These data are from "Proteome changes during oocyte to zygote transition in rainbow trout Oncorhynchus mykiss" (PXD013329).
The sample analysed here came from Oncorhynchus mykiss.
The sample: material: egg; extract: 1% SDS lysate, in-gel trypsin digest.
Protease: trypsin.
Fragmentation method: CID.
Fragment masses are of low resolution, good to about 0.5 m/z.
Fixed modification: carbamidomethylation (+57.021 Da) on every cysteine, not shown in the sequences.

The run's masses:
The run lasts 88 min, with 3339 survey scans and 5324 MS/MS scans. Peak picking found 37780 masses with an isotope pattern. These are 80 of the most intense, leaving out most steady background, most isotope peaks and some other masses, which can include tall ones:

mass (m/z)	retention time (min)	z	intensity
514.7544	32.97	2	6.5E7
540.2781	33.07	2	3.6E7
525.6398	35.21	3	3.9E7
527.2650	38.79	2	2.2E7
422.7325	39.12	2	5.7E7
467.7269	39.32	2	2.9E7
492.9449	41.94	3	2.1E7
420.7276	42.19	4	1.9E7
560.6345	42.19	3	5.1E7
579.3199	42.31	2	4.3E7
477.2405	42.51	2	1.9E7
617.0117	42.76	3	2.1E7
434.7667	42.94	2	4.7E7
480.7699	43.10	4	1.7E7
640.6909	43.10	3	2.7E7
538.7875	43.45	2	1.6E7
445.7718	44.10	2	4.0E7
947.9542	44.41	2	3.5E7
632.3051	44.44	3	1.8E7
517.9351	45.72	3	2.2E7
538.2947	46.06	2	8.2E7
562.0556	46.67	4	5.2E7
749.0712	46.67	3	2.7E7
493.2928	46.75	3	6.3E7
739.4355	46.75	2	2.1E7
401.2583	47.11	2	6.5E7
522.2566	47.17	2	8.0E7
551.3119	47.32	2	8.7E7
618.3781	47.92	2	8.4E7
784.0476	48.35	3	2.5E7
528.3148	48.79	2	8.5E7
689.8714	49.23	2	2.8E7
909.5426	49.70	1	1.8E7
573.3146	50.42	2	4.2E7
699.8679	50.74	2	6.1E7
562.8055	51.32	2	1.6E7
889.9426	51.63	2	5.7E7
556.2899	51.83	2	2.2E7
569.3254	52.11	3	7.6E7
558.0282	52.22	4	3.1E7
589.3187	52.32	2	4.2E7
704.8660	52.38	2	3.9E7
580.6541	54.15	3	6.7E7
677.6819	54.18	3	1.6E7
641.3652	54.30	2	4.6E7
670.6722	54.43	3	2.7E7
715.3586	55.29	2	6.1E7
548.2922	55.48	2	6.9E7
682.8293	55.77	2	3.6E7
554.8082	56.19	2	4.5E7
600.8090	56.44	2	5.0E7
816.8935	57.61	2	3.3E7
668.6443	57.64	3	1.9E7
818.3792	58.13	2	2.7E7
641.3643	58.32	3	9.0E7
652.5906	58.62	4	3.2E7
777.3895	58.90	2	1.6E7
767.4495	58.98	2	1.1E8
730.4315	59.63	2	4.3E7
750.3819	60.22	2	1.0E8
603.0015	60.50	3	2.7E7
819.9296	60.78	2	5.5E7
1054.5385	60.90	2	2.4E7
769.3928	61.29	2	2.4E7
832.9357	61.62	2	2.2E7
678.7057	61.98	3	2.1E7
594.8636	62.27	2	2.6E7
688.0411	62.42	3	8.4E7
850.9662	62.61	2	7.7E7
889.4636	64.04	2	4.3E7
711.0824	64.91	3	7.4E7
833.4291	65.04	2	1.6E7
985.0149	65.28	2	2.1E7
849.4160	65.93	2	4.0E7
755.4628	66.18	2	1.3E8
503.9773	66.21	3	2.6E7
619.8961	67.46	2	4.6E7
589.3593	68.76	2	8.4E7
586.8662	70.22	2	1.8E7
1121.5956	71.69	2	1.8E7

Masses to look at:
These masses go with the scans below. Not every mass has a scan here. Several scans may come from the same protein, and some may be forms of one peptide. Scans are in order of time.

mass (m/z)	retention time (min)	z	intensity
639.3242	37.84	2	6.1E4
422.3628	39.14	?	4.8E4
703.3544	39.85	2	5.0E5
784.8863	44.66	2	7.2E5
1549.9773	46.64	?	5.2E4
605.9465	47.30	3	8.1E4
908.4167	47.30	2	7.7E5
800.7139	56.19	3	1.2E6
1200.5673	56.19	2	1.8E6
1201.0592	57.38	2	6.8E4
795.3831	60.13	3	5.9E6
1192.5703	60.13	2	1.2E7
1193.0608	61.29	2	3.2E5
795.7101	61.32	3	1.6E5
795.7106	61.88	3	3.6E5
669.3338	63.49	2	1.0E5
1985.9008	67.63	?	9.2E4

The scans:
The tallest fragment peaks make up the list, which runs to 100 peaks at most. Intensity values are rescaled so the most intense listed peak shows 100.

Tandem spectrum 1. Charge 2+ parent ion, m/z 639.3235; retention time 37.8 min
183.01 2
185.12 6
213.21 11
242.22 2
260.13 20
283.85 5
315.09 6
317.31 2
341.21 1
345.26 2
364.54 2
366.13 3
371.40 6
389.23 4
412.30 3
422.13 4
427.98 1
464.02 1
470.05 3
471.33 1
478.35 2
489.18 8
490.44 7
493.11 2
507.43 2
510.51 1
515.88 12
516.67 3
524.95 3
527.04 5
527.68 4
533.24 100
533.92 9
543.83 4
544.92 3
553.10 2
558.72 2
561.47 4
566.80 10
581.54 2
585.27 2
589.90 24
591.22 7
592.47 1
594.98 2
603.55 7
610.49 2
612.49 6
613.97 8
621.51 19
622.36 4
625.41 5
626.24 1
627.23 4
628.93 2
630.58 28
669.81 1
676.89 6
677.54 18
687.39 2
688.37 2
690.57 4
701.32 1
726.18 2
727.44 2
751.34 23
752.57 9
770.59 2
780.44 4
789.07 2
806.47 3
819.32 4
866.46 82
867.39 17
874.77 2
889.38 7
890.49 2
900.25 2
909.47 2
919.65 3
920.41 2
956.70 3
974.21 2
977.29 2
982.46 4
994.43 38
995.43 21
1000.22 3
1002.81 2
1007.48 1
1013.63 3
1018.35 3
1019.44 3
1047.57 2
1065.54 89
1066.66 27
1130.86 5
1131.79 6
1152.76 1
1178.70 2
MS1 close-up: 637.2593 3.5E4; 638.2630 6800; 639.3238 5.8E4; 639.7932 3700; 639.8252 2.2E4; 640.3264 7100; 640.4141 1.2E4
Ion assignments: 533.24 is y9++; 1065.54 is y9+; 866.46 is y7+; 994.43 is y8+; 630.58 is precursor-H2O++; 1066.66 is y9+ 13C; 589.90 is y10++; 751.34 is y6+; 995.43 is y8+ 13C; 260.13 is y2+; 867.39 is y7+ 13C; 213.21 is b2+; 490.44 is y4+; 889.38 is b8+; 591.22 is y5+; 185.12 is a2+; 389.23 is y3+; 1018.35 is b9+; 412.30 is b4+; 1019.44 is b9+ 13C; 1047.57 is y9-H2O+; 1178.70 is y10+; 687.39 is b6+; 890.49 is b8+ 13C
Sequences that fit:
* VLAQDCTTELK, very strong, 99%
Protein: Vitellogenin (vtg1, Q92093)

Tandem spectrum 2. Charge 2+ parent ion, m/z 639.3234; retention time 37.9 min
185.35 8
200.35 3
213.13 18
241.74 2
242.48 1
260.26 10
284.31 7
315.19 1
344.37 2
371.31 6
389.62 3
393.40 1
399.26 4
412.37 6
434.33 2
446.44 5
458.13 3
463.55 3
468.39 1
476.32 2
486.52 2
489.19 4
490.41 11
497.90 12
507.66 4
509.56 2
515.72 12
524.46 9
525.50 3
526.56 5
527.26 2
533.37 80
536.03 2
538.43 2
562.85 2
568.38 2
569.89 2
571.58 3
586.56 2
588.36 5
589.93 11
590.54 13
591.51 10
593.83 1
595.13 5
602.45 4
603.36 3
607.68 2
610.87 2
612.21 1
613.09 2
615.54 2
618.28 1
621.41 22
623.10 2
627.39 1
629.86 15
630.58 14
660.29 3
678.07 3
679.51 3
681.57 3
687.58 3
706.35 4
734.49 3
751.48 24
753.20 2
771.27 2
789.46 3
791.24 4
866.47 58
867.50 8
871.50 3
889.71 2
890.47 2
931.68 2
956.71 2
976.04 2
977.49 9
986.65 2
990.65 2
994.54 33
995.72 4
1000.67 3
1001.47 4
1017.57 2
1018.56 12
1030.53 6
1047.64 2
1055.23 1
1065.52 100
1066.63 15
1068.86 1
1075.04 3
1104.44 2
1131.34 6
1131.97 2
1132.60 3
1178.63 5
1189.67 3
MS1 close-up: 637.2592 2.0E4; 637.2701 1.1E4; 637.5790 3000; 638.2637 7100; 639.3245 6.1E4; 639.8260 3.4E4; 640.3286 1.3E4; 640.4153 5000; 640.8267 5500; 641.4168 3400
Same precursor as scan 1 and at about the same time. The peaks in common include scan 1's y4+, y6+, y7+, y8+, y9+, y9++, y10+ and y10++.
Ion assignments: 1065.52 is y9+; 533.37 is y9++; 866.47 is y7+; 994.54 is y8+; 751.48 is y6+; 213.13 is b2+; 1066.63 is y9+ 13C; 630.58 is precursor-H2O++; 1018.56 is b9+; 497.90 is y8++; 490.41 is y4+; 589.93 is y10++; 260.26 is y2+; 524.46 is y9-H2O++; 977.49 is y8-NH3+; 867.50 is y7+ 13C; 185.35 is a2+; 284.31 is b3+; 412.37 is b4+; 371.31 is y3-H2O+; 1178.63 is y10+; 1001.47 is b9-NH3+; 995.72 is y8+ 13C; 734.49 is y6-NH3+; 871.50 is b8-H2O+; 527.26 is b5+; 1047.64 is y9-H2O+
Sequences that fit:
* VLAQDCTTELK, very strong, 99%
Protein: Vitellogenin (vtg1, Q92093)

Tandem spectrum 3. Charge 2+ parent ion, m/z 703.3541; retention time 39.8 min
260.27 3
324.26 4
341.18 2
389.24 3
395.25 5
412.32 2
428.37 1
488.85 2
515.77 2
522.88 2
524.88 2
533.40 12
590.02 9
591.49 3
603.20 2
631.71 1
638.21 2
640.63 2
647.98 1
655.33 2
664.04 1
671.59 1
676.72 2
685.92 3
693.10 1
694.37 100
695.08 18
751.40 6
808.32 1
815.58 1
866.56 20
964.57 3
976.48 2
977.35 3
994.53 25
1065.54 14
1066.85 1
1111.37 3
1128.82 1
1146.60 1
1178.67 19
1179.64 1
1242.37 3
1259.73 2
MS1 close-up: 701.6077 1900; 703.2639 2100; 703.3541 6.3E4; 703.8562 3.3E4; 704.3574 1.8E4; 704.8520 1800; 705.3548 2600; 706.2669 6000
Compared with scan 1, the neutral mass is about 128.06 Da heavier. The peaks in common include that scan's y5+, y6+, y7+, y8+, y9+, y9++, y10+ and y10++. Shifted by that mass: scan 1's b9+ to 1146.60 (b10+ here).
Ion assignments: 694.37 is precursor-H2O++; 994.53 is y8+; 866.56 is y7+; 1178.67 is y10+; 1065.54 is y9+; 533.40 is y9++; 590.02 is y10++; 751.40 is y6+; 395.25 is b4-NH3+; 324.26 is b3-NH3+; 977.35 is y8-NH3+; 260.27 is y2+; 591.49 is y5+; 389.24 is y3+; 488.85 is y8-H2O++; 655.33 is b6+; 1146.60 is b10+; 1179.64 is y10+ 13C
Sequences that fit:
* QVLAQDCTTELK, very strong, 99%
Protein: Vitellogenin (vtg1, Q92093)

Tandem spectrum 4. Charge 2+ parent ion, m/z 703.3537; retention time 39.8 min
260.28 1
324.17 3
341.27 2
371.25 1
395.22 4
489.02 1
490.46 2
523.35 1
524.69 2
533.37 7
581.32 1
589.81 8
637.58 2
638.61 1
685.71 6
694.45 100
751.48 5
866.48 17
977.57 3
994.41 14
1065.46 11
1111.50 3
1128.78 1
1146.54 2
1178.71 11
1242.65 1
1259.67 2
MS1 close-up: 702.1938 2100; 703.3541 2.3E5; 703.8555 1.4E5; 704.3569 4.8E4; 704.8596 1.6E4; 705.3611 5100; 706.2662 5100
The same precursor as scan 3 and at about the same time. Shared peaks include that scan's y2+, y6+, y7+, y8+, y9+, y9++, y10+ and y10++.
Ion assignments: 694.45 is precursor-H2O++; 866.48 is y7+; 994.41 is y8+; 1065.46 is y9+; 1178.71 is y10+; 589.81 is y10++; 533.37 is y9++; 751.48 is y6+; 395.22 is b4-NH3+; 977.57 is y8-NH3+; 324.17 is b3-NH3+; 1146.54 is b10+; 490.46 is y4+; 341.27 is b3+; 523.35 is b5-NH3+; 1242.65 is b11-NH3+; 260.28 is y2+
Sequences that fit:
* QVLAQDCTTELK, very strong, 99%
Protein: Vitellogenin (vtg1, Q92093)

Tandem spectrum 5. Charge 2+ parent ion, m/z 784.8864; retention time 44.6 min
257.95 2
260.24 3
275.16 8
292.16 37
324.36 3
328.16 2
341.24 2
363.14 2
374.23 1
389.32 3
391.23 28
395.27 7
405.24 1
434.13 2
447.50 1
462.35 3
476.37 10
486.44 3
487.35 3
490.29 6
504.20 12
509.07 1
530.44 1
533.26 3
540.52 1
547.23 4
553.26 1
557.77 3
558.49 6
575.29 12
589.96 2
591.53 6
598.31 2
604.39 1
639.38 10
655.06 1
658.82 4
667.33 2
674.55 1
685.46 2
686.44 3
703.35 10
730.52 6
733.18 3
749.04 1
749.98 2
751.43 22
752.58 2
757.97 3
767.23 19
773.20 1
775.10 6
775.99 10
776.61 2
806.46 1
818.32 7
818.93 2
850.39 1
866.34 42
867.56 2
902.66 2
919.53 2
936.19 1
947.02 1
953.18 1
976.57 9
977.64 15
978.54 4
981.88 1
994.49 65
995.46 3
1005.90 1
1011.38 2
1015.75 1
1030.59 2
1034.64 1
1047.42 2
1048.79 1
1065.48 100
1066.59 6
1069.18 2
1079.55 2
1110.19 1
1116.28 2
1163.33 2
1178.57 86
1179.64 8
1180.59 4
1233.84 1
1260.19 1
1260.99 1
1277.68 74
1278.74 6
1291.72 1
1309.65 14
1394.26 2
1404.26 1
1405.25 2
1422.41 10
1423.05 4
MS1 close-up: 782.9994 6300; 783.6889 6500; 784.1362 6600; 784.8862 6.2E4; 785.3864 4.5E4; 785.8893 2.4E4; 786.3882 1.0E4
Against scan 3, this peptide measures about 163.06 Da heavier. Shared peaks include scan 3's y3+, y6+, y7+, y8+, y9+, y9++, y10+ and y10++. Shifted by that mass: that scan's b6+ to 818.32 (b7+ here), b10+ to 1309.65 (b11+ here).
Ion assignments: 1065.48 is y9+; 1178.57 is y10+; 1277.68 is y11+; 994.49 is y8+; 866.34 is y7+; 292.16 is b2+; 391.23 is b3+; 751.43 is y6+; 1309.65 is b11+; 504.20 is b4+; 575.29 is b5+; 476.37 is a4+; 703.35 is b6+; 775.99 is precursor-H2O++; 639.38 is y11++; 275.16 is b2-NH3+; 1179.64 is y10+ 13C; 818.32 is b7+; 490.29 is y4+; 1278.74 is y11+ 13C; 1066.59 is y9+ 13C; 547.23 is a5+; 686.44 is b6-NH3+; 260.24 is y2+; 487.35 is b4-NH3+; 995.46 is y8+ 13C; 533.26 is y9++; 389.32 is y3+; 1047.42 is y9-H2O+; 589.96 is y10++; 752.58 is y6+ 13C
Sequences that fit:
* YQVLAQDCTTELK, very strong, 99%
Protein: Vitellogenin (vtg1, Q92093)

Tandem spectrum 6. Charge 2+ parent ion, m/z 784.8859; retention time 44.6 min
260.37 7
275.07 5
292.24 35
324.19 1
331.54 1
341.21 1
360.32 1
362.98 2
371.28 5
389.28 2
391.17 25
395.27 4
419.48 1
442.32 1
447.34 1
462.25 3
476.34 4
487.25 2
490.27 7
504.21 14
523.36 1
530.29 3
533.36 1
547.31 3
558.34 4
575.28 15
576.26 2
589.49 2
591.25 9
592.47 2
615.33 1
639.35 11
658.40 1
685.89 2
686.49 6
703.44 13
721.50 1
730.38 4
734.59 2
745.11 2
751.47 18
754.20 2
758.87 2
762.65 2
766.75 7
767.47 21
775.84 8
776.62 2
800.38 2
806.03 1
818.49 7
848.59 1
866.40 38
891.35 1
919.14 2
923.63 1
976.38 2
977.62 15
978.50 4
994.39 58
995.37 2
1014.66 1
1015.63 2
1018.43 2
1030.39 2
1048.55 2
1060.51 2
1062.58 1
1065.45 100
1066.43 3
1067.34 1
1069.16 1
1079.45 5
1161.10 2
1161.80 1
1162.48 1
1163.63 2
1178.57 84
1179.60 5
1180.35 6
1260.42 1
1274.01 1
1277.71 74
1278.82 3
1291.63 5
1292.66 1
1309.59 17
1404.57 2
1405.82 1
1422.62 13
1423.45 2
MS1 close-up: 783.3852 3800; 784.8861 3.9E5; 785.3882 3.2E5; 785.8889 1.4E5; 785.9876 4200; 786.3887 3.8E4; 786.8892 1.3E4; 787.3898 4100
Same precursor as scan 5 and at about the same time. Shared peaks include that scan's y4+, y6+, y7+, y8+, y9+, y10+, y11+ and y11++.
Ion assignments: 1065.45 is y9+; 1178.57 is y10+; 1277.71 is y11+; 994.39 is y8+; 866.40 is y7+; 292.24 is b2+; 391.17 is b3+; 751.47 is y6+; 1309.59 is b11+; 575.28 is b5+; 504.21 is b4+; 1422.62 is b12+; 703.44 is b6+ or y12++; 639.35 is y11++; 591.25 is y5+; 775.84 is precursor-H2O++; 818.49 is b7+; 260.37 is y2+; 490.27 is y4+; 686.49 is b6-NH3+; 1180.35 is b10+; 275.07 is b2-NH3+; 371.28 is y3-H2O+; 1179.60 is y10+ 13C; 1079.45 is b9+; 1291.63 is b11-H2O+; 558.34 is b5-NH3+; 476.34 is a4+; 1278.82 is y11+ 13C; 547.31 is a5+; 1066.43 is y9+ 13C; 389.28 is y3+; 976.38 is y8-H2O+; 1423.45 is b12+ 13C; 487.25 is b4-NH3+; 995.37 is y8+ 13C; 1404.57 is b12-H2O+; 1048.55 is y9-NH3+; 576.26 is b5+ 13C
Sequences that fit:
* YQVLAQDCTTELK, very strong, 99%
Protein: Vitellogenin (vtg1, Q92093)

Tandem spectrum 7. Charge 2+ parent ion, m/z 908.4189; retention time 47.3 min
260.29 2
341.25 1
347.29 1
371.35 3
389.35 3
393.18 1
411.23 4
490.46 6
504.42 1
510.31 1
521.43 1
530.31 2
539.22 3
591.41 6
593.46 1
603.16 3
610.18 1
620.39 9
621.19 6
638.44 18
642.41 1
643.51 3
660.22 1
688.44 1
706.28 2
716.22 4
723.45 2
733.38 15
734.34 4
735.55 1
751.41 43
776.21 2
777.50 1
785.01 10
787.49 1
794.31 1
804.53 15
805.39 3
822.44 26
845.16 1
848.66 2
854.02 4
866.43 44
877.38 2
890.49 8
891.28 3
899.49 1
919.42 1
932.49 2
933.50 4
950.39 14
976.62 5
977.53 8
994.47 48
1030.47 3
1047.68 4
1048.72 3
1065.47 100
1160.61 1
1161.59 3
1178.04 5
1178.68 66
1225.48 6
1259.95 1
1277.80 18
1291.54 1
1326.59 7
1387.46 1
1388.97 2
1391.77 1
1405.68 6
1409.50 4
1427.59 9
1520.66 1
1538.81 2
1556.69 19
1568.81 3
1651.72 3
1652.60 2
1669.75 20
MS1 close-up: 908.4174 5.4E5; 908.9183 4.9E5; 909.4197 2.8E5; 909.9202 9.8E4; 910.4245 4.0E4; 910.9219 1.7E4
Compared with scan 5, the neutral mass is about 247.07 Da heavier. Shared peaks include scan 5's y2+, y3+, y4+, y7+, y8+, y10+ and y11+. Moved by the same mass: that scan's b2+ to 539.22 (b4+ here), b3+ to 638.44 (b5+ here), b5+ to 822.44 (b7+ here), b6+ to 950.39 (b8+ here), b11+ to 1556.69 (b13+ here).
Ion assignments: 1065.47 is y9+ or b9+; 1178.68 is y10+; 994.47 is y8+; 866.43 is y7+; 751.41 is y6+ or b6+; 822.44 is b7+; 1669.75 is b14+; 1556.69 is b13+; 638.44 is b5+; 1277.80 is y11+; 733.38 is b6-H2O+ or y6-H2O+; 804.53 is b7-H2O+; 950.39 is b8+; 785.01 is y13++; 620.39 is b5-H2O+; 1427.59 is b12+; 977.53 is y8-NH3+; 1326.59 is b11+; 591.41 is y5+; 1225.48 is b10+; 1405.68 is y12+; 490.46 is y4+; 976.62 is y8-H2O+; 411.23 is b3+; 933.50 is b8-NH3+; 1409.50 is b12-H2O+; 1651.72 is b14-H2O+; 371.35 is y3-H2O+; 539.22 is b4+; 1161.59 is y10-NH3+; 1568.81 is y13+; 389.35 is y3+; 260.29 is y2+; 723.45 is a6+; 932.49 is b8-H2O+; 1652.60 is b14-H2O+ 13C; 1160.61 is y10-H2O+; 393.18 is b3-H2O+
Sequences that fit:
* SCYQVLAQDCTTELK, very strong, 99%
Protein: Vitellogenin (vtg1, Q92093)

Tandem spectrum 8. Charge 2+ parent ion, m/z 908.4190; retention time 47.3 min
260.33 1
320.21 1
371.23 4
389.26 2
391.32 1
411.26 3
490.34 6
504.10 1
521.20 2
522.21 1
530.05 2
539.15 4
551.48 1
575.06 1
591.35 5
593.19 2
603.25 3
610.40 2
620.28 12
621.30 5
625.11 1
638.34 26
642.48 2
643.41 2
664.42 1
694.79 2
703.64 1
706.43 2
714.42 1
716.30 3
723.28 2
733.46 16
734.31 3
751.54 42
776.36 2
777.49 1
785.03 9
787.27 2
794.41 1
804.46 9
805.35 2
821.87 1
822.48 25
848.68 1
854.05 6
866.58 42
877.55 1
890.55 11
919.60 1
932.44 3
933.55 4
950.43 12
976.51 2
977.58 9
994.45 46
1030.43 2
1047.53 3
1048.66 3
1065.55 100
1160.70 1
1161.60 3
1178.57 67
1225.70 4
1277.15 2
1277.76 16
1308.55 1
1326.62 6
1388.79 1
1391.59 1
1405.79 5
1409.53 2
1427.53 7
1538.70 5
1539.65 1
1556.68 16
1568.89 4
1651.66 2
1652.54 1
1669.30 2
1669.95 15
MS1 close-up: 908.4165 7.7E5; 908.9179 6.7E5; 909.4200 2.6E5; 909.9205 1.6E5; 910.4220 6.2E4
Same precursor as scan 7 and at about the same time. Recurring here: scan 7's y5+, y7+, y8+, y10+, y11+, y12+, y13+ and y13++.
Ion assignments: 1065.55 is y9+; 1178.57 is y10+; 994.45 is y8+; 866.58 is y7+; 751.54 is y6+ or b6+; 638.34 is b5+; 822.48 is b7+; 1277.76 is y11+; 733.46 is b6-H2O+ or y6-H2O+; 1556.68 is b13+; 1669.95 is b14+; 620.28 is b5-H2O+; 950.43 is b8+; 785.03 is y13++; 977.58 is y8-NH3+; 804.46 is b7-H2O+; 1427.53 is b12+; 1326.62 is b11+; 490.34 is y4+; 1538.70 is b13-H2O+; 1405.79 is y12+; 591.35 is y5+; 933.55 is b8-NH3+; 1225.70 is b10+; 1568.89 is y13+; 539.15 is b4+; 371.23 is y3-H2O+; 411.26 is b3+; 1161.60 is y10-NH3+; 932.44 is b8-H2O+; 389.26 is y3+; 1409.53 is b12-H2O+; 976.51 is y8-H2O+; 610.40 is a5+; 1651.66 is b14-H2O+; 521.20 is b4-H2O+; 1652.54 is b14-H2O+ 13C
Sequences that fit:
* SCYQVLAQDCTTELK, very strong, 99%
Protein: Vitellogenin (vtg1, Q92093)

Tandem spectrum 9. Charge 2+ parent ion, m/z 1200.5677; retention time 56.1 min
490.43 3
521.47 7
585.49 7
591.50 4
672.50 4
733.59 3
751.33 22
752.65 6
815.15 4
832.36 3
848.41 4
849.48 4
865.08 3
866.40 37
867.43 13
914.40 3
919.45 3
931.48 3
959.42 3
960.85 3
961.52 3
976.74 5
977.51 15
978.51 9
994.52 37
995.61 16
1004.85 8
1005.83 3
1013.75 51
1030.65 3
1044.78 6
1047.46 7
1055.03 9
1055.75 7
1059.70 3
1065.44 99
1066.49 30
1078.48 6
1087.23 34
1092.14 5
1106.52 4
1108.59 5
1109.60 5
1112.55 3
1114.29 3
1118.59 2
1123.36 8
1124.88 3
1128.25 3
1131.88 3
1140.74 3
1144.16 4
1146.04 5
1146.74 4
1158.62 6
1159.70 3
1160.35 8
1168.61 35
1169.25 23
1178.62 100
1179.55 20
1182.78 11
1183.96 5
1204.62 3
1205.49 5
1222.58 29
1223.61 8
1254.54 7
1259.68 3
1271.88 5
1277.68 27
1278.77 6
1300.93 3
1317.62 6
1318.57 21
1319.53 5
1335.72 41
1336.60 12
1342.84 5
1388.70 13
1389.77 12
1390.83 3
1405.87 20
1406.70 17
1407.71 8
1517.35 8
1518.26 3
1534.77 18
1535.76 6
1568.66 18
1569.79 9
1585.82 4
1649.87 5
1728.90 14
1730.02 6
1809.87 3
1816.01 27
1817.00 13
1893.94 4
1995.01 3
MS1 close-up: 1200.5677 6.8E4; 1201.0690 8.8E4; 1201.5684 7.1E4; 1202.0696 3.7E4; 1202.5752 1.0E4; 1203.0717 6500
Against scan 8, the neutral mass is about 584.30 Da heavier. Shared peaks include that scan's y5+, y7+, y8+, y9+, y10+, y11+, y12+ and y13+. Moved by the same mass: that scan's b4+ to 1123.36 (b9+ here), b5+ to 1222.58 (b10+ here), b8+ to 1534.77 (b13+ here), b10+ to 1809.87 (b15+ here).
Ion assignments: 1178.62 is y10+; 1065.44 is y9+; 1013.75 is y17++; 1335.72 is b11+; 866.40 is y7+; 994.52 is y8+; 1087.23 is y18++; 1066.49 is y9+ 13C; 1222.58 is b10+; 1816.01 is y15+; 1277.68 is y11+; 751.33 is y6+; 1318.57 is b11-NH3+; 1179.55 is y10+ 13C; 1405.87 is y12+; 1534.77 is b13+; 1568.66 is y13+; 977.51 is b8-H2O+ or y8-NH3+; 1728.90 is y14+; 867.43 is y7+ 13C; 1388.70 is b12-H2O+ or y12-NH3+; 1817.00 is y15+ 13C; 1336.60 is b11+ 13C; 1569.79 is y13+ 13C; 1223.61 is b10+ 13C; 1123.36 is b9+; 1047.46 is y9-H2O+; 585.49 is b5+; 1278.77 is y11+ 13C; 1730.02 is y14+ 13C; 1535.76 is b13+ 13C; 1317.62 is b11-H2O+; 1319.53 is b11-NH3+ 13C; 1205.49 is b10-NH3+; 1649.87 is b14+; 1893.94 is b16-NH3+; 1144.16 is y19++; 591.50 is y5+; 849.48 is y7-NH3+; 848.41 is y7-H2O+; 1106.52 is b9-NH3+; 672.50 is b6+; 490.43 is y4+; 1204.62 is b10-H2O+; 1259.68 is y11-H2O+; 865.08 is y14++; 1809.87 is b15+; 832.36 is b7+
Sequences that fit:
* INM[+15.9949]PLSCYQVLAQDCTTELK, very strong, 99%
Protein: Vitellogenin (vtg1, Q92093)

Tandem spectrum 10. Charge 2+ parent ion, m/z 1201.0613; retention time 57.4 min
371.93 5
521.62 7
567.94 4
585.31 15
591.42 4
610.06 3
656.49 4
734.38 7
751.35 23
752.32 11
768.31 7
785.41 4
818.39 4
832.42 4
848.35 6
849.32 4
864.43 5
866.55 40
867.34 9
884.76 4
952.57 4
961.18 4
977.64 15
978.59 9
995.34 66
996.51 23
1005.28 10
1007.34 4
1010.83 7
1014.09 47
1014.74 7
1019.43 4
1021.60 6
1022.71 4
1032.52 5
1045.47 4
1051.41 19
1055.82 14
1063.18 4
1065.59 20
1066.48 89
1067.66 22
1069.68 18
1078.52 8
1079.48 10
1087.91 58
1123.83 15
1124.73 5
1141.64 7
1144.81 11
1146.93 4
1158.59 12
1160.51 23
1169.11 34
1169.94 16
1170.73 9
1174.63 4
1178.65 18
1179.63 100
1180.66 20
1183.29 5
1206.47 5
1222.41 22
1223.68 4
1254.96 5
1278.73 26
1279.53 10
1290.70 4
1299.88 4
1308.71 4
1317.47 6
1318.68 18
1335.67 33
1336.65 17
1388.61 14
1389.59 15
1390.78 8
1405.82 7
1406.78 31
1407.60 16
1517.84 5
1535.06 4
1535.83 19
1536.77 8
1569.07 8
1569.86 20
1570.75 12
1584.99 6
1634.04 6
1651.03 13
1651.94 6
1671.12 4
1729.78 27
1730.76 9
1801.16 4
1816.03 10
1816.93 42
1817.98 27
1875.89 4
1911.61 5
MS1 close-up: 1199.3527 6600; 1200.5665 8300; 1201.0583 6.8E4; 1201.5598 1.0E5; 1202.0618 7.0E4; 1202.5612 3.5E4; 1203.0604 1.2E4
Relative to scan 9, the neutral mass is about 0.99 Da heavier. Shared peaks include that scan's b5+, b7+, b10+, b11+, y5+, y6+, y7+ and y17++.
Ion assignments: 1179.63 is y10+; 1066.48 is y9+; 995.34 is y8+ or b8+; 1087.91 is y18++; 1014.09 is y17++; 1816.93 is y15+; 866.55 is y7+; 1335.67 is b11+; 1406.78 is y12+; 1817.98 is y15+ 13C; 1729.78 is y14+; 1278.73 is y11+; 751.35 is y6+; 1067.66 is y9+ 13C; 1222.41 is b10+; 1569.86 is y13+; 1180.66 is y10+ 13C; 1535.83 is b13+; 1318.68 is b11-NH3+; 1336.65 is b11+ 13C; 1407.60 is y12+ 13C; 1389.59 is b12-NH3+ or y12-NH3+; 585.31 is b5+; 977.64 is b8-H2O+ or y8-H2O+; 1388.61 is b12-H2O+ or y12-H2O+; 1651.03 is b14+; 1570.75 is y13+ 13C; 752.32 is y6+ 13C; 1144.81 is y19++; 1005.28 is y17-H2O++; 1279.53 is y11+ 13C; 1730.76 is y14+ 13C; 1536.77 is b13+ 13C; 734.38 is y6-NH3+; 848.35 is y7-H2O+; 1651.94 is b14+ 13C; 1517.84 is b13-H2O+; 591.42 is y5+; 785.41 is y13++; 832.42 is b7+
Sequences that fit:
* INM[+15.9949]PLSCYQVLAQ[+0.9840]DCTTELK, moderate, 70%
Protein: Vitellogenin (vtg1, Q92093), if the peptide is right

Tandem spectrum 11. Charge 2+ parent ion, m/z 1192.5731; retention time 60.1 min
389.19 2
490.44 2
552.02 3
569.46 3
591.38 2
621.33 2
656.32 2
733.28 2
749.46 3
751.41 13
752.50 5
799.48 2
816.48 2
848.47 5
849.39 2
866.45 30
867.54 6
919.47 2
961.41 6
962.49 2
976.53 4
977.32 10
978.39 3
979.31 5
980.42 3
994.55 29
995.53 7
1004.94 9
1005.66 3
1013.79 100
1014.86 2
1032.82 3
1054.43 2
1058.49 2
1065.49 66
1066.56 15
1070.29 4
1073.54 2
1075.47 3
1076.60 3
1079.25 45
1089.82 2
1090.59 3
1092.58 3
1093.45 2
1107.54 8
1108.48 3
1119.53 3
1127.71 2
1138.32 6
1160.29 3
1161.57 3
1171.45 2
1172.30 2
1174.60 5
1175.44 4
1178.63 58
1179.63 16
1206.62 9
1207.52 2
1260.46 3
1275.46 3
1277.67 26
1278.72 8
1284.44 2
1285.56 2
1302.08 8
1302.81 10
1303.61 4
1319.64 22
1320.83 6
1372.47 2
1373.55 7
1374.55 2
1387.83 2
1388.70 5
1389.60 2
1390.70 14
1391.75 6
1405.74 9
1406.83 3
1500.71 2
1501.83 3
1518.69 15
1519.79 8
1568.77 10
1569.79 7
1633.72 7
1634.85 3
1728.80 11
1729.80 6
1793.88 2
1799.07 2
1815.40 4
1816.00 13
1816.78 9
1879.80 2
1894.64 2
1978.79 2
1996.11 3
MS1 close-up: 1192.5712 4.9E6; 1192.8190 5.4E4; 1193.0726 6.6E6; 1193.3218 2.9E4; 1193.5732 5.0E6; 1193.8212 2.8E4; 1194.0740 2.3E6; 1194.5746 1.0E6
Relative to scan 9, the neutral mass is about 15.99 Da lighter. The peaks in common include that scan's y9+, y10+, y11+, y12+, y13+, y14+, y15+ and y17++. Shifted by that mass: scan 9's b5+ to 569.46, b6+ to 656.32, b7+ to 816.48, b9+ to 1107.54, b10+ to 1206.62.
Ion assignments: 1013.79 is y17++; 1065.49 is y9+; 1178.63 is y10+; 1079.25 is y18++; 866.45 is y7+; 994.55 is y8+; 1277.67 is y11+; 1319.64 is b11+; 1179.63 is y10+ 13C; 1518.69 is b13+; 1066.56 is y9+ 13C; 1390.70 is b12+; 751.41 is y6+; 1816.00 is y15+; 1728.80 is y14+; 1568.77 is y13+; 1405.74 is y12+; 1206.62 is b10+; 1107.54 is b9+; 1519.79 is b13+ 13C; 1278.72 is y11+ 13C; 1633.72 is b14+; 1569.79 is y13+ 13C; 995.53 is y8+ 13C; 961.41 is b8-H2O+; 1729.80 is y14+ 13C; 1391.75 is b12+ 13C; 867.54 is y7+ 13C; 1320.83 is b11+ 13C; 752.50 is y6+ 13C; 848.47 is y7-H2O+; 1388.70 is y12-NH3+; 976.53 is y8-H2O+; 1161.57 is y10-NH3+; 1501.83 is b13-NH3+; 1634.85 is b14+ 13C; 1090.59 is b9-NH3+; 569.46 is b5+; 1406.83 is y12+ 13C; 1108.48 is b9+ 13C; 1389.60 is y12-NH3+ 13C; 656.32 is b6+; 816.48 is b7+; 1207.52 is b10+ 13C; 591.38 is y5+; 1793.88 is b15+; 799.48 is b7-NH3+; 389.19 is y3+
Sequences that fit:
* INMPLSCYQVLAQDCTTELK, very strong, 99%
Protein: Vitellogenin (vtg1, Q92093)

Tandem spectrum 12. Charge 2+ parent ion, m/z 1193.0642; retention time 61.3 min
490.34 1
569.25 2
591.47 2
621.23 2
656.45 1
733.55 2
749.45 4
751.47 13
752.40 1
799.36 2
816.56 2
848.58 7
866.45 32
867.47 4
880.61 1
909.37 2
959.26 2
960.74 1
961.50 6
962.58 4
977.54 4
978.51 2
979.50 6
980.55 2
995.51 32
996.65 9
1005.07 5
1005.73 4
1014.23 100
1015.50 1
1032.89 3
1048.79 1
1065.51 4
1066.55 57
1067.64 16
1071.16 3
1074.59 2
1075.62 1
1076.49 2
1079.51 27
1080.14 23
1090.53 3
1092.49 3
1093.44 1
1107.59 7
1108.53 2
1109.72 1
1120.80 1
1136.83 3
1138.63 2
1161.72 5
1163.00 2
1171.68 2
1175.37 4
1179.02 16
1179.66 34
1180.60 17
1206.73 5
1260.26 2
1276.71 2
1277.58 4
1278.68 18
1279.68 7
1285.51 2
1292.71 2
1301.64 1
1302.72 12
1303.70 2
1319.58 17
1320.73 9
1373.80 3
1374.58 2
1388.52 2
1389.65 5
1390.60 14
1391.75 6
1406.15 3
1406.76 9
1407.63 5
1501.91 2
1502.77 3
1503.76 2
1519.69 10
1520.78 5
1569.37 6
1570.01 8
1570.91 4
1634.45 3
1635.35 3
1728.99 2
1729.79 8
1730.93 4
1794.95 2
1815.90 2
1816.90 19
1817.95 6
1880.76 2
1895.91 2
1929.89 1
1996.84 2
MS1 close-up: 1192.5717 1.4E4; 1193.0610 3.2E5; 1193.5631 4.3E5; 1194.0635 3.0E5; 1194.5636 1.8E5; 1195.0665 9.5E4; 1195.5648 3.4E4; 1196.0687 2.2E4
Compared with scan 11, this peptide measures about 0.98 Da heavier. Shared peaks include scan 11's b9+, b10+, b11+, b12+, y5+, y6+, y7+ and y17++.
Ion assignments: 1014.23 is y17++; 1066.55 is y9+; 1179.66 is y10+; 866.45 is y7+; 995.51 is y8+; 1079.51 is a9+ or y18++; 1816.90 is y15+; 1278.68 is y11+; 1319.58 is b11+; 1180.60 is y10+ 13C; 1067.64 is y9+ 13C; 1390.60 is b12+; 751.47 is y6+; 1302.72 is b11-NH3+; 1519.69 is b13+; 1320.73 is b11+ 13C; 1406.76 is y12+; 996.65 is y8+ 13C; 1570.01 is y13+; 1729.79 is y14+; 1107.59 is b9+; 1279.68 is y11+ 13C; 1817.95 is y15+ 13C; 1391.75 is b12+ 13C; 979.50 is b8+; 961.50 is b8-H2O+; 1005.07 is y17-H2O++; 1520.78 is b13+ 13C; 1206.73 is b10+; 1407.63 is y12+ 13C; 1161.72 is y10-H2O+; 1389.65 is y12-NH3+; 1570.91 is y13+ 13C; 1730.93 is y14+ 13C; 867.47 is y7+ 13C; 977.54 is y8-H2O+; 1373.80 is b12-NH3+; 1502.77 is b13-NH3+; 1090.53 is b9-NH3+; 1136.83 is y19++; 980.55 is b8+ 13C; 1303.70 is b11-NH3+ 13C; 1503.76 is b13-NH3+ 13C; 816.56 is b7+; 591.47 is y5+; 1895.91 is b16+; 1108.53 is b9+ 13C; 656.45 is b6+; 490.34 is y4+; 752.40 is y6+ 13C
Sequences that fit:
* INMPLSCYQVLAQ[+0.9840]DCTTELK, very strong, 98%
Protein: Vitellogenin (vtg1, Q92093)

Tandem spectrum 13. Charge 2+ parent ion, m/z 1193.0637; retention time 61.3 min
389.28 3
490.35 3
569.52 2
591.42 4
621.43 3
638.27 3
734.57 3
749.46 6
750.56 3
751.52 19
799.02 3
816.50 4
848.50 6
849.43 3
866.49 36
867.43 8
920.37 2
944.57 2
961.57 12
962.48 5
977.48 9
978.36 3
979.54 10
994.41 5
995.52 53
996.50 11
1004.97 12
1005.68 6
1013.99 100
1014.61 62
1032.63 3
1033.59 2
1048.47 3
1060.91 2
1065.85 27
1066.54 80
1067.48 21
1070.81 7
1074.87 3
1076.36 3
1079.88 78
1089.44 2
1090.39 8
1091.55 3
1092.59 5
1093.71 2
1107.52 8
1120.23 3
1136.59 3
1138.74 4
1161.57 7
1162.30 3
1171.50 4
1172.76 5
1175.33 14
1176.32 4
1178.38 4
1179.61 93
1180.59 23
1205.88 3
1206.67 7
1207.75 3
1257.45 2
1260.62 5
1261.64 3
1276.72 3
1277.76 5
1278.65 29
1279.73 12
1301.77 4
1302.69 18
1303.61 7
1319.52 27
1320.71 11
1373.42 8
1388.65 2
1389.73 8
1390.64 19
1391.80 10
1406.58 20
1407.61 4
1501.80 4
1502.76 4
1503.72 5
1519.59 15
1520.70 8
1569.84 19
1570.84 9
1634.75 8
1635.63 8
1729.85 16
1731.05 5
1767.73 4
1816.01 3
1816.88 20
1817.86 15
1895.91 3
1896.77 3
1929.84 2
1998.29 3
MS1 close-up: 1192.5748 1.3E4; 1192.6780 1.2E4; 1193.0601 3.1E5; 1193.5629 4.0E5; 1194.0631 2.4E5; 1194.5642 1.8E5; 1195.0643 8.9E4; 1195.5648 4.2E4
Same precursor as scan 12 and at about the same time. The peaks in common include scan 12's y10+, y11+, y12+, y13+, y14+, y15+, y17++ and y19++.
Ion assignments: 1013.99 is y17++; 1179.61 is y10+; 1066.54 is y9+; 1079.88 is y18++; 995.52 is y8+; 866.49 is y7+; 1278.65 is y11+; 1180.59 is y10+ 13C; 1067.48 is y9+ 13C; 1406.58 is y12+; 1816.88 is y15+; 1569.84 is y13+; 751.52 is y6+; 1390.64 is b12+; 1302.69 is b11-NH3+; 1729.85 is y14+; 1817.86 is y15+ 13C; 961.57 is b8-H2O+; 1279.73 is y11+ 13C; 996.50 is y8+ 13C; 979.54 is b8+; 1391.80 is b12+ 13C; 1570.84 is y13+ 13C; 977.48 is y8-H2O+; 1635.63 is b14+ 13C; 1634.75 is b14+; 1090.39 is b9-NH3+; 1389.73 is y12-NH3+; 1107.52 is b9+; 867.43 is y7+ 13C; 1161.57 is y10-H2O+; 1206.67 is b10+; 1303.61 is b11-NH3+ 13C; 848.50 is y7-H2O+; 1731.05 is y14+ 13C; 1260.62 is y11-H2O+; 816.50 is b7+; 1501.80 is b13-H2O+; 1407.61 is y12+ 13C; 591.42 is y5+; 1301.77 is b11-H2O+; 490.35 is y4+; 1091.55 is b9-NH3+ 13C; 1048.47 is y9-H2O+; 1896.77 is b16+ 13C; 389.28 is y3+; 978.36 is y8-H2O+ 13C; 1207.75 is b10+ 13C; 1136.59 is y19++; 1895.91 is b16+; 1388.65 is y12-H2O+; 569.52 is b5+
Sequences that fit:
* INMPLSCYQVLAQ[+0.9840]DCTTELK, very strong, 99%
Protein: Vitellogenin (vtg1, Q92093)

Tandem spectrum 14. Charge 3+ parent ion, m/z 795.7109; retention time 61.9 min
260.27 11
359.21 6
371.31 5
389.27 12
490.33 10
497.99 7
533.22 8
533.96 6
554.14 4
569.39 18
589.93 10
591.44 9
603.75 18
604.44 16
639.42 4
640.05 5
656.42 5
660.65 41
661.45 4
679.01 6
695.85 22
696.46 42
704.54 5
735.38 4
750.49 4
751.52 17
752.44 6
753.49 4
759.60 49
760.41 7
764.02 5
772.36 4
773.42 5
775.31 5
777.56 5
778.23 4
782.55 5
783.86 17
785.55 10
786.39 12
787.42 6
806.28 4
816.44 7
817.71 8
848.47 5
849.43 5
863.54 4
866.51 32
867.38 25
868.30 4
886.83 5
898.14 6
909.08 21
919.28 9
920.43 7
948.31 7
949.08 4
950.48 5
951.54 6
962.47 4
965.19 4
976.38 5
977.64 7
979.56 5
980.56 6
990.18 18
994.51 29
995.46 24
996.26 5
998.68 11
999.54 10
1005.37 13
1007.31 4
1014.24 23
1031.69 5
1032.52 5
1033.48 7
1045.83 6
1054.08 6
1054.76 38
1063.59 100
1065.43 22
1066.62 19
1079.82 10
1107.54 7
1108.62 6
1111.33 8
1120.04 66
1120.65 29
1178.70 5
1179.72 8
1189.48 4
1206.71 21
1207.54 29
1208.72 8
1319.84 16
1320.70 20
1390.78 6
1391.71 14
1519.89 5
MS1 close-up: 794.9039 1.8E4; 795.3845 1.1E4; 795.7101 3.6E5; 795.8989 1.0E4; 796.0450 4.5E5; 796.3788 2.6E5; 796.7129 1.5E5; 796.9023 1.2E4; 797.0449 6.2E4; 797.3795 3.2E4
Same neutral mass as scan 13, in a different charge state. A modification may sit on another residue here, which would move the fragments between the two sites. Shared peaks include that scan's b8+, y3+, y4+, y5+, y6+, y7+, y17++ and y18++.
Ion assignments: 1063.59 is b18++; 1120.04 is b19++; 696.46 is b12++; 660.65 is b11++; 1054.76 is b18-H2O++; 866.51 is y7+; 1207.54 is b10+; 994.51 is y8+; 1014.24 is y17++; 1065.43 is y9+; 909.08 is y15++; 1320.70 is b11+; 1066.62 is y9+ 13C; 990.18 is b17-H2O++; 569.39 is b5+; 751.52 is y6+; 604.44 is b10++; 1391.71 is b12+; 389.27 is y3+; 260.27 is y2+; 589.93 is y10++; 785.55 is y13++; 1079.82 is y18++; 490.33 is y4+; 591.44 is y5+; 1111.33 is b19-H2O++; 533.22 is y9++; 1208.72 is b10+ 13C; 816.44 is b7+; 752.44 is y6+ 13C; 359.21 is b3+; 898.14 is b15++; 1178.70 is y10+; 848.47 is y7-H2O+; 656.42 is b6+; 1519.89 is b13+; 371.31 is y3-H2O+; 979.56 is b8+; 962.47 is b8-NH3+
Sequences that fit:
* INMPLSCYQ[+0.9840]VLAQDCTTELK, moderate, 80%
Protein: Vitellogenin (vtg1, Q92093), if the peptide is right

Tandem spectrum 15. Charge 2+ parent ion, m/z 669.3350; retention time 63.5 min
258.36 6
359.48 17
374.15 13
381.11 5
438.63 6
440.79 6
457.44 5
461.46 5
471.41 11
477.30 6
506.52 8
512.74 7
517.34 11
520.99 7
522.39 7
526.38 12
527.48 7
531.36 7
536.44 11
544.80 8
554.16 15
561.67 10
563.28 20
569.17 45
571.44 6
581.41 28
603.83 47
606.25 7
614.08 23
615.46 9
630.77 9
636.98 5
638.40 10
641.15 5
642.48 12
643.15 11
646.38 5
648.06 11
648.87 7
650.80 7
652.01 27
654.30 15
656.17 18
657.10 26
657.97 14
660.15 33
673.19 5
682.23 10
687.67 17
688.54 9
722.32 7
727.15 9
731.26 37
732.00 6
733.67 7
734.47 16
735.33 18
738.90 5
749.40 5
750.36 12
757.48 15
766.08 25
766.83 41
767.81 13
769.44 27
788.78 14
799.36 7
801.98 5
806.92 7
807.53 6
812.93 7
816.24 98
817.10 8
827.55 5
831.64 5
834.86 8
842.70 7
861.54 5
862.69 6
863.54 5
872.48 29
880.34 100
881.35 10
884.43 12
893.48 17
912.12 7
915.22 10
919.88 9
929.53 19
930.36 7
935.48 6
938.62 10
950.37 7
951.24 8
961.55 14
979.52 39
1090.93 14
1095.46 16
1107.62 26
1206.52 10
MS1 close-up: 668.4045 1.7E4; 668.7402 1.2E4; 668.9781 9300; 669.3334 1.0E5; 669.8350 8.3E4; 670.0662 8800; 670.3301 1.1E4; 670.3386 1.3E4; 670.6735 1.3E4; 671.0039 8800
Compared with scan 11, this peptide measures about 1046.48 Da lighter. Shared peaks include that scan's b5+, b7+, b9+ and b10+. Moved by the same mass: that scan's y13+ to 522.39 (y4+ here), y14+ to 682.23 (y5+ here), y15+ to 769.44 (y6+ here).
Ion assignments: 816.24 is b7+; 569.17 is b5+; 979.52 is y8+; 660.15 is precursor-H2O++; 769.44 is y6+; 1107.62 is b9+; 359.48 is y3+ or b3+; 961.55 is b8-H2O+ or y8-H2O+; 638.40 is b6-H2O+; 1206.52 is b10+; 682.23 is y5+; 817.10 is b7+ 13C; 799.36 is b7-NH3+; 522.39 is y4+
Sequences that fit:
* INMPLSCYQVL, very strong, 99%
Protein: Vitellogenin (vtg1, Q92093)

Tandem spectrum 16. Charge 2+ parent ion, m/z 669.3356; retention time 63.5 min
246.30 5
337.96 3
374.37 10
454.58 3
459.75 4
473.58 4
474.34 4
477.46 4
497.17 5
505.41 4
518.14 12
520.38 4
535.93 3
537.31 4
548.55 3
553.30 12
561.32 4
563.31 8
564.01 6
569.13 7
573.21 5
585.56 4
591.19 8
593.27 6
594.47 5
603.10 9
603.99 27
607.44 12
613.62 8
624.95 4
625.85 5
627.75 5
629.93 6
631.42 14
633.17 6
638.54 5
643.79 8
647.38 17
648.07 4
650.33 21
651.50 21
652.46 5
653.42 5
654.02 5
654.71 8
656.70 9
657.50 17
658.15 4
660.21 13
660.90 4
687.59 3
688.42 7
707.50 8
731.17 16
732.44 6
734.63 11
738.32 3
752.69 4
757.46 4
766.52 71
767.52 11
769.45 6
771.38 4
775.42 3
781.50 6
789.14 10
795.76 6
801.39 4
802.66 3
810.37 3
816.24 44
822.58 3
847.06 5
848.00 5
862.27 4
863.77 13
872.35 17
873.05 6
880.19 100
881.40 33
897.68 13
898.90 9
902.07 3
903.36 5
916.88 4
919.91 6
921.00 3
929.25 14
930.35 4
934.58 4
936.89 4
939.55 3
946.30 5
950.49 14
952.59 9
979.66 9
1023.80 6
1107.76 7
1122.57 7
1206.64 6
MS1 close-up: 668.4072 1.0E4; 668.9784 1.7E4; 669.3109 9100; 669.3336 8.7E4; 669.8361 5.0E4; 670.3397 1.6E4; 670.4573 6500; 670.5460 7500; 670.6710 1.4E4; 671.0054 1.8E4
Ion assignments: 816.24 is b7+; 660.21 is precursor-H2O++; 979.66 is y8+ or b8+; 769.45 is y6+
Sequences that fit:
* INMPLSCYQVL, very weak, 30%
Protein: Vitellogenin (vtg1, Q92093), if the peptide is right

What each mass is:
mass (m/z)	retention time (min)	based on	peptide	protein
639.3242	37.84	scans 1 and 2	VLAQDCTTELK	vtg1
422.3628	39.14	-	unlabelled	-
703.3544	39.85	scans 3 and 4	QVLAQDCTTELK	vtg1
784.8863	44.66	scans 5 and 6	YQVLAQDCTTELK	vtg1
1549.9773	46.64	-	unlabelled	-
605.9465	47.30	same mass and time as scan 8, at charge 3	SCYQVLAQDCTTELK	vtg1
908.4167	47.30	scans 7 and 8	SCYQVLAQDCTTELK	vtg1
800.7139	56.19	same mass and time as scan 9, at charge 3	INM[+15.9949]PLSCYQVLAQDCTTELK	vtg1
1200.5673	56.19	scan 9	INM[+15.9949]PLSCYQVLAQDCTTELK	vtg1
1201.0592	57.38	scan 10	INM[+15.9949]PLSCYQVLAQ[+0.9840]DCTTELK (uncertain)	vtg1, if the peptide is right
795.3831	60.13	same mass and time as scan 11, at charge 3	INMPLSCYQVLAQDCTTELK	vtg1
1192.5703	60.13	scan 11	INMPLSCYQVLAQDCTTELK	vtg1
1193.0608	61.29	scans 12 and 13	INMPLSCYQVLAQ[+0.9840]DCTTELK	vtg1
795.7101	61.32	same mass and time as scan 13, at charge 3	INMPLSCYQVLAQ[+0.9840]DCTTELK	vtg1
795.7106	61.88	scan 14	INMPLSCYQ[+0.9840]VLAQDCTTELK (uncertain)	vtg1, if the peptide is right
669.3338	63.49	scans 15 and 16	INMPLSCYQVL	vtg1
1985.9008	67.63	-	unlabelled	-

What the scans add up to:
- Scans 1, 2, 3, 4, 5, 6, 7, 8, 9, 11, 12, 13 and 15: 6 peptides of Vitellogenin (vtg1, Q92093). These scans cover residues 1408-1427 of its 1659 residues. Scans 10, 14 and 16 may belong here too.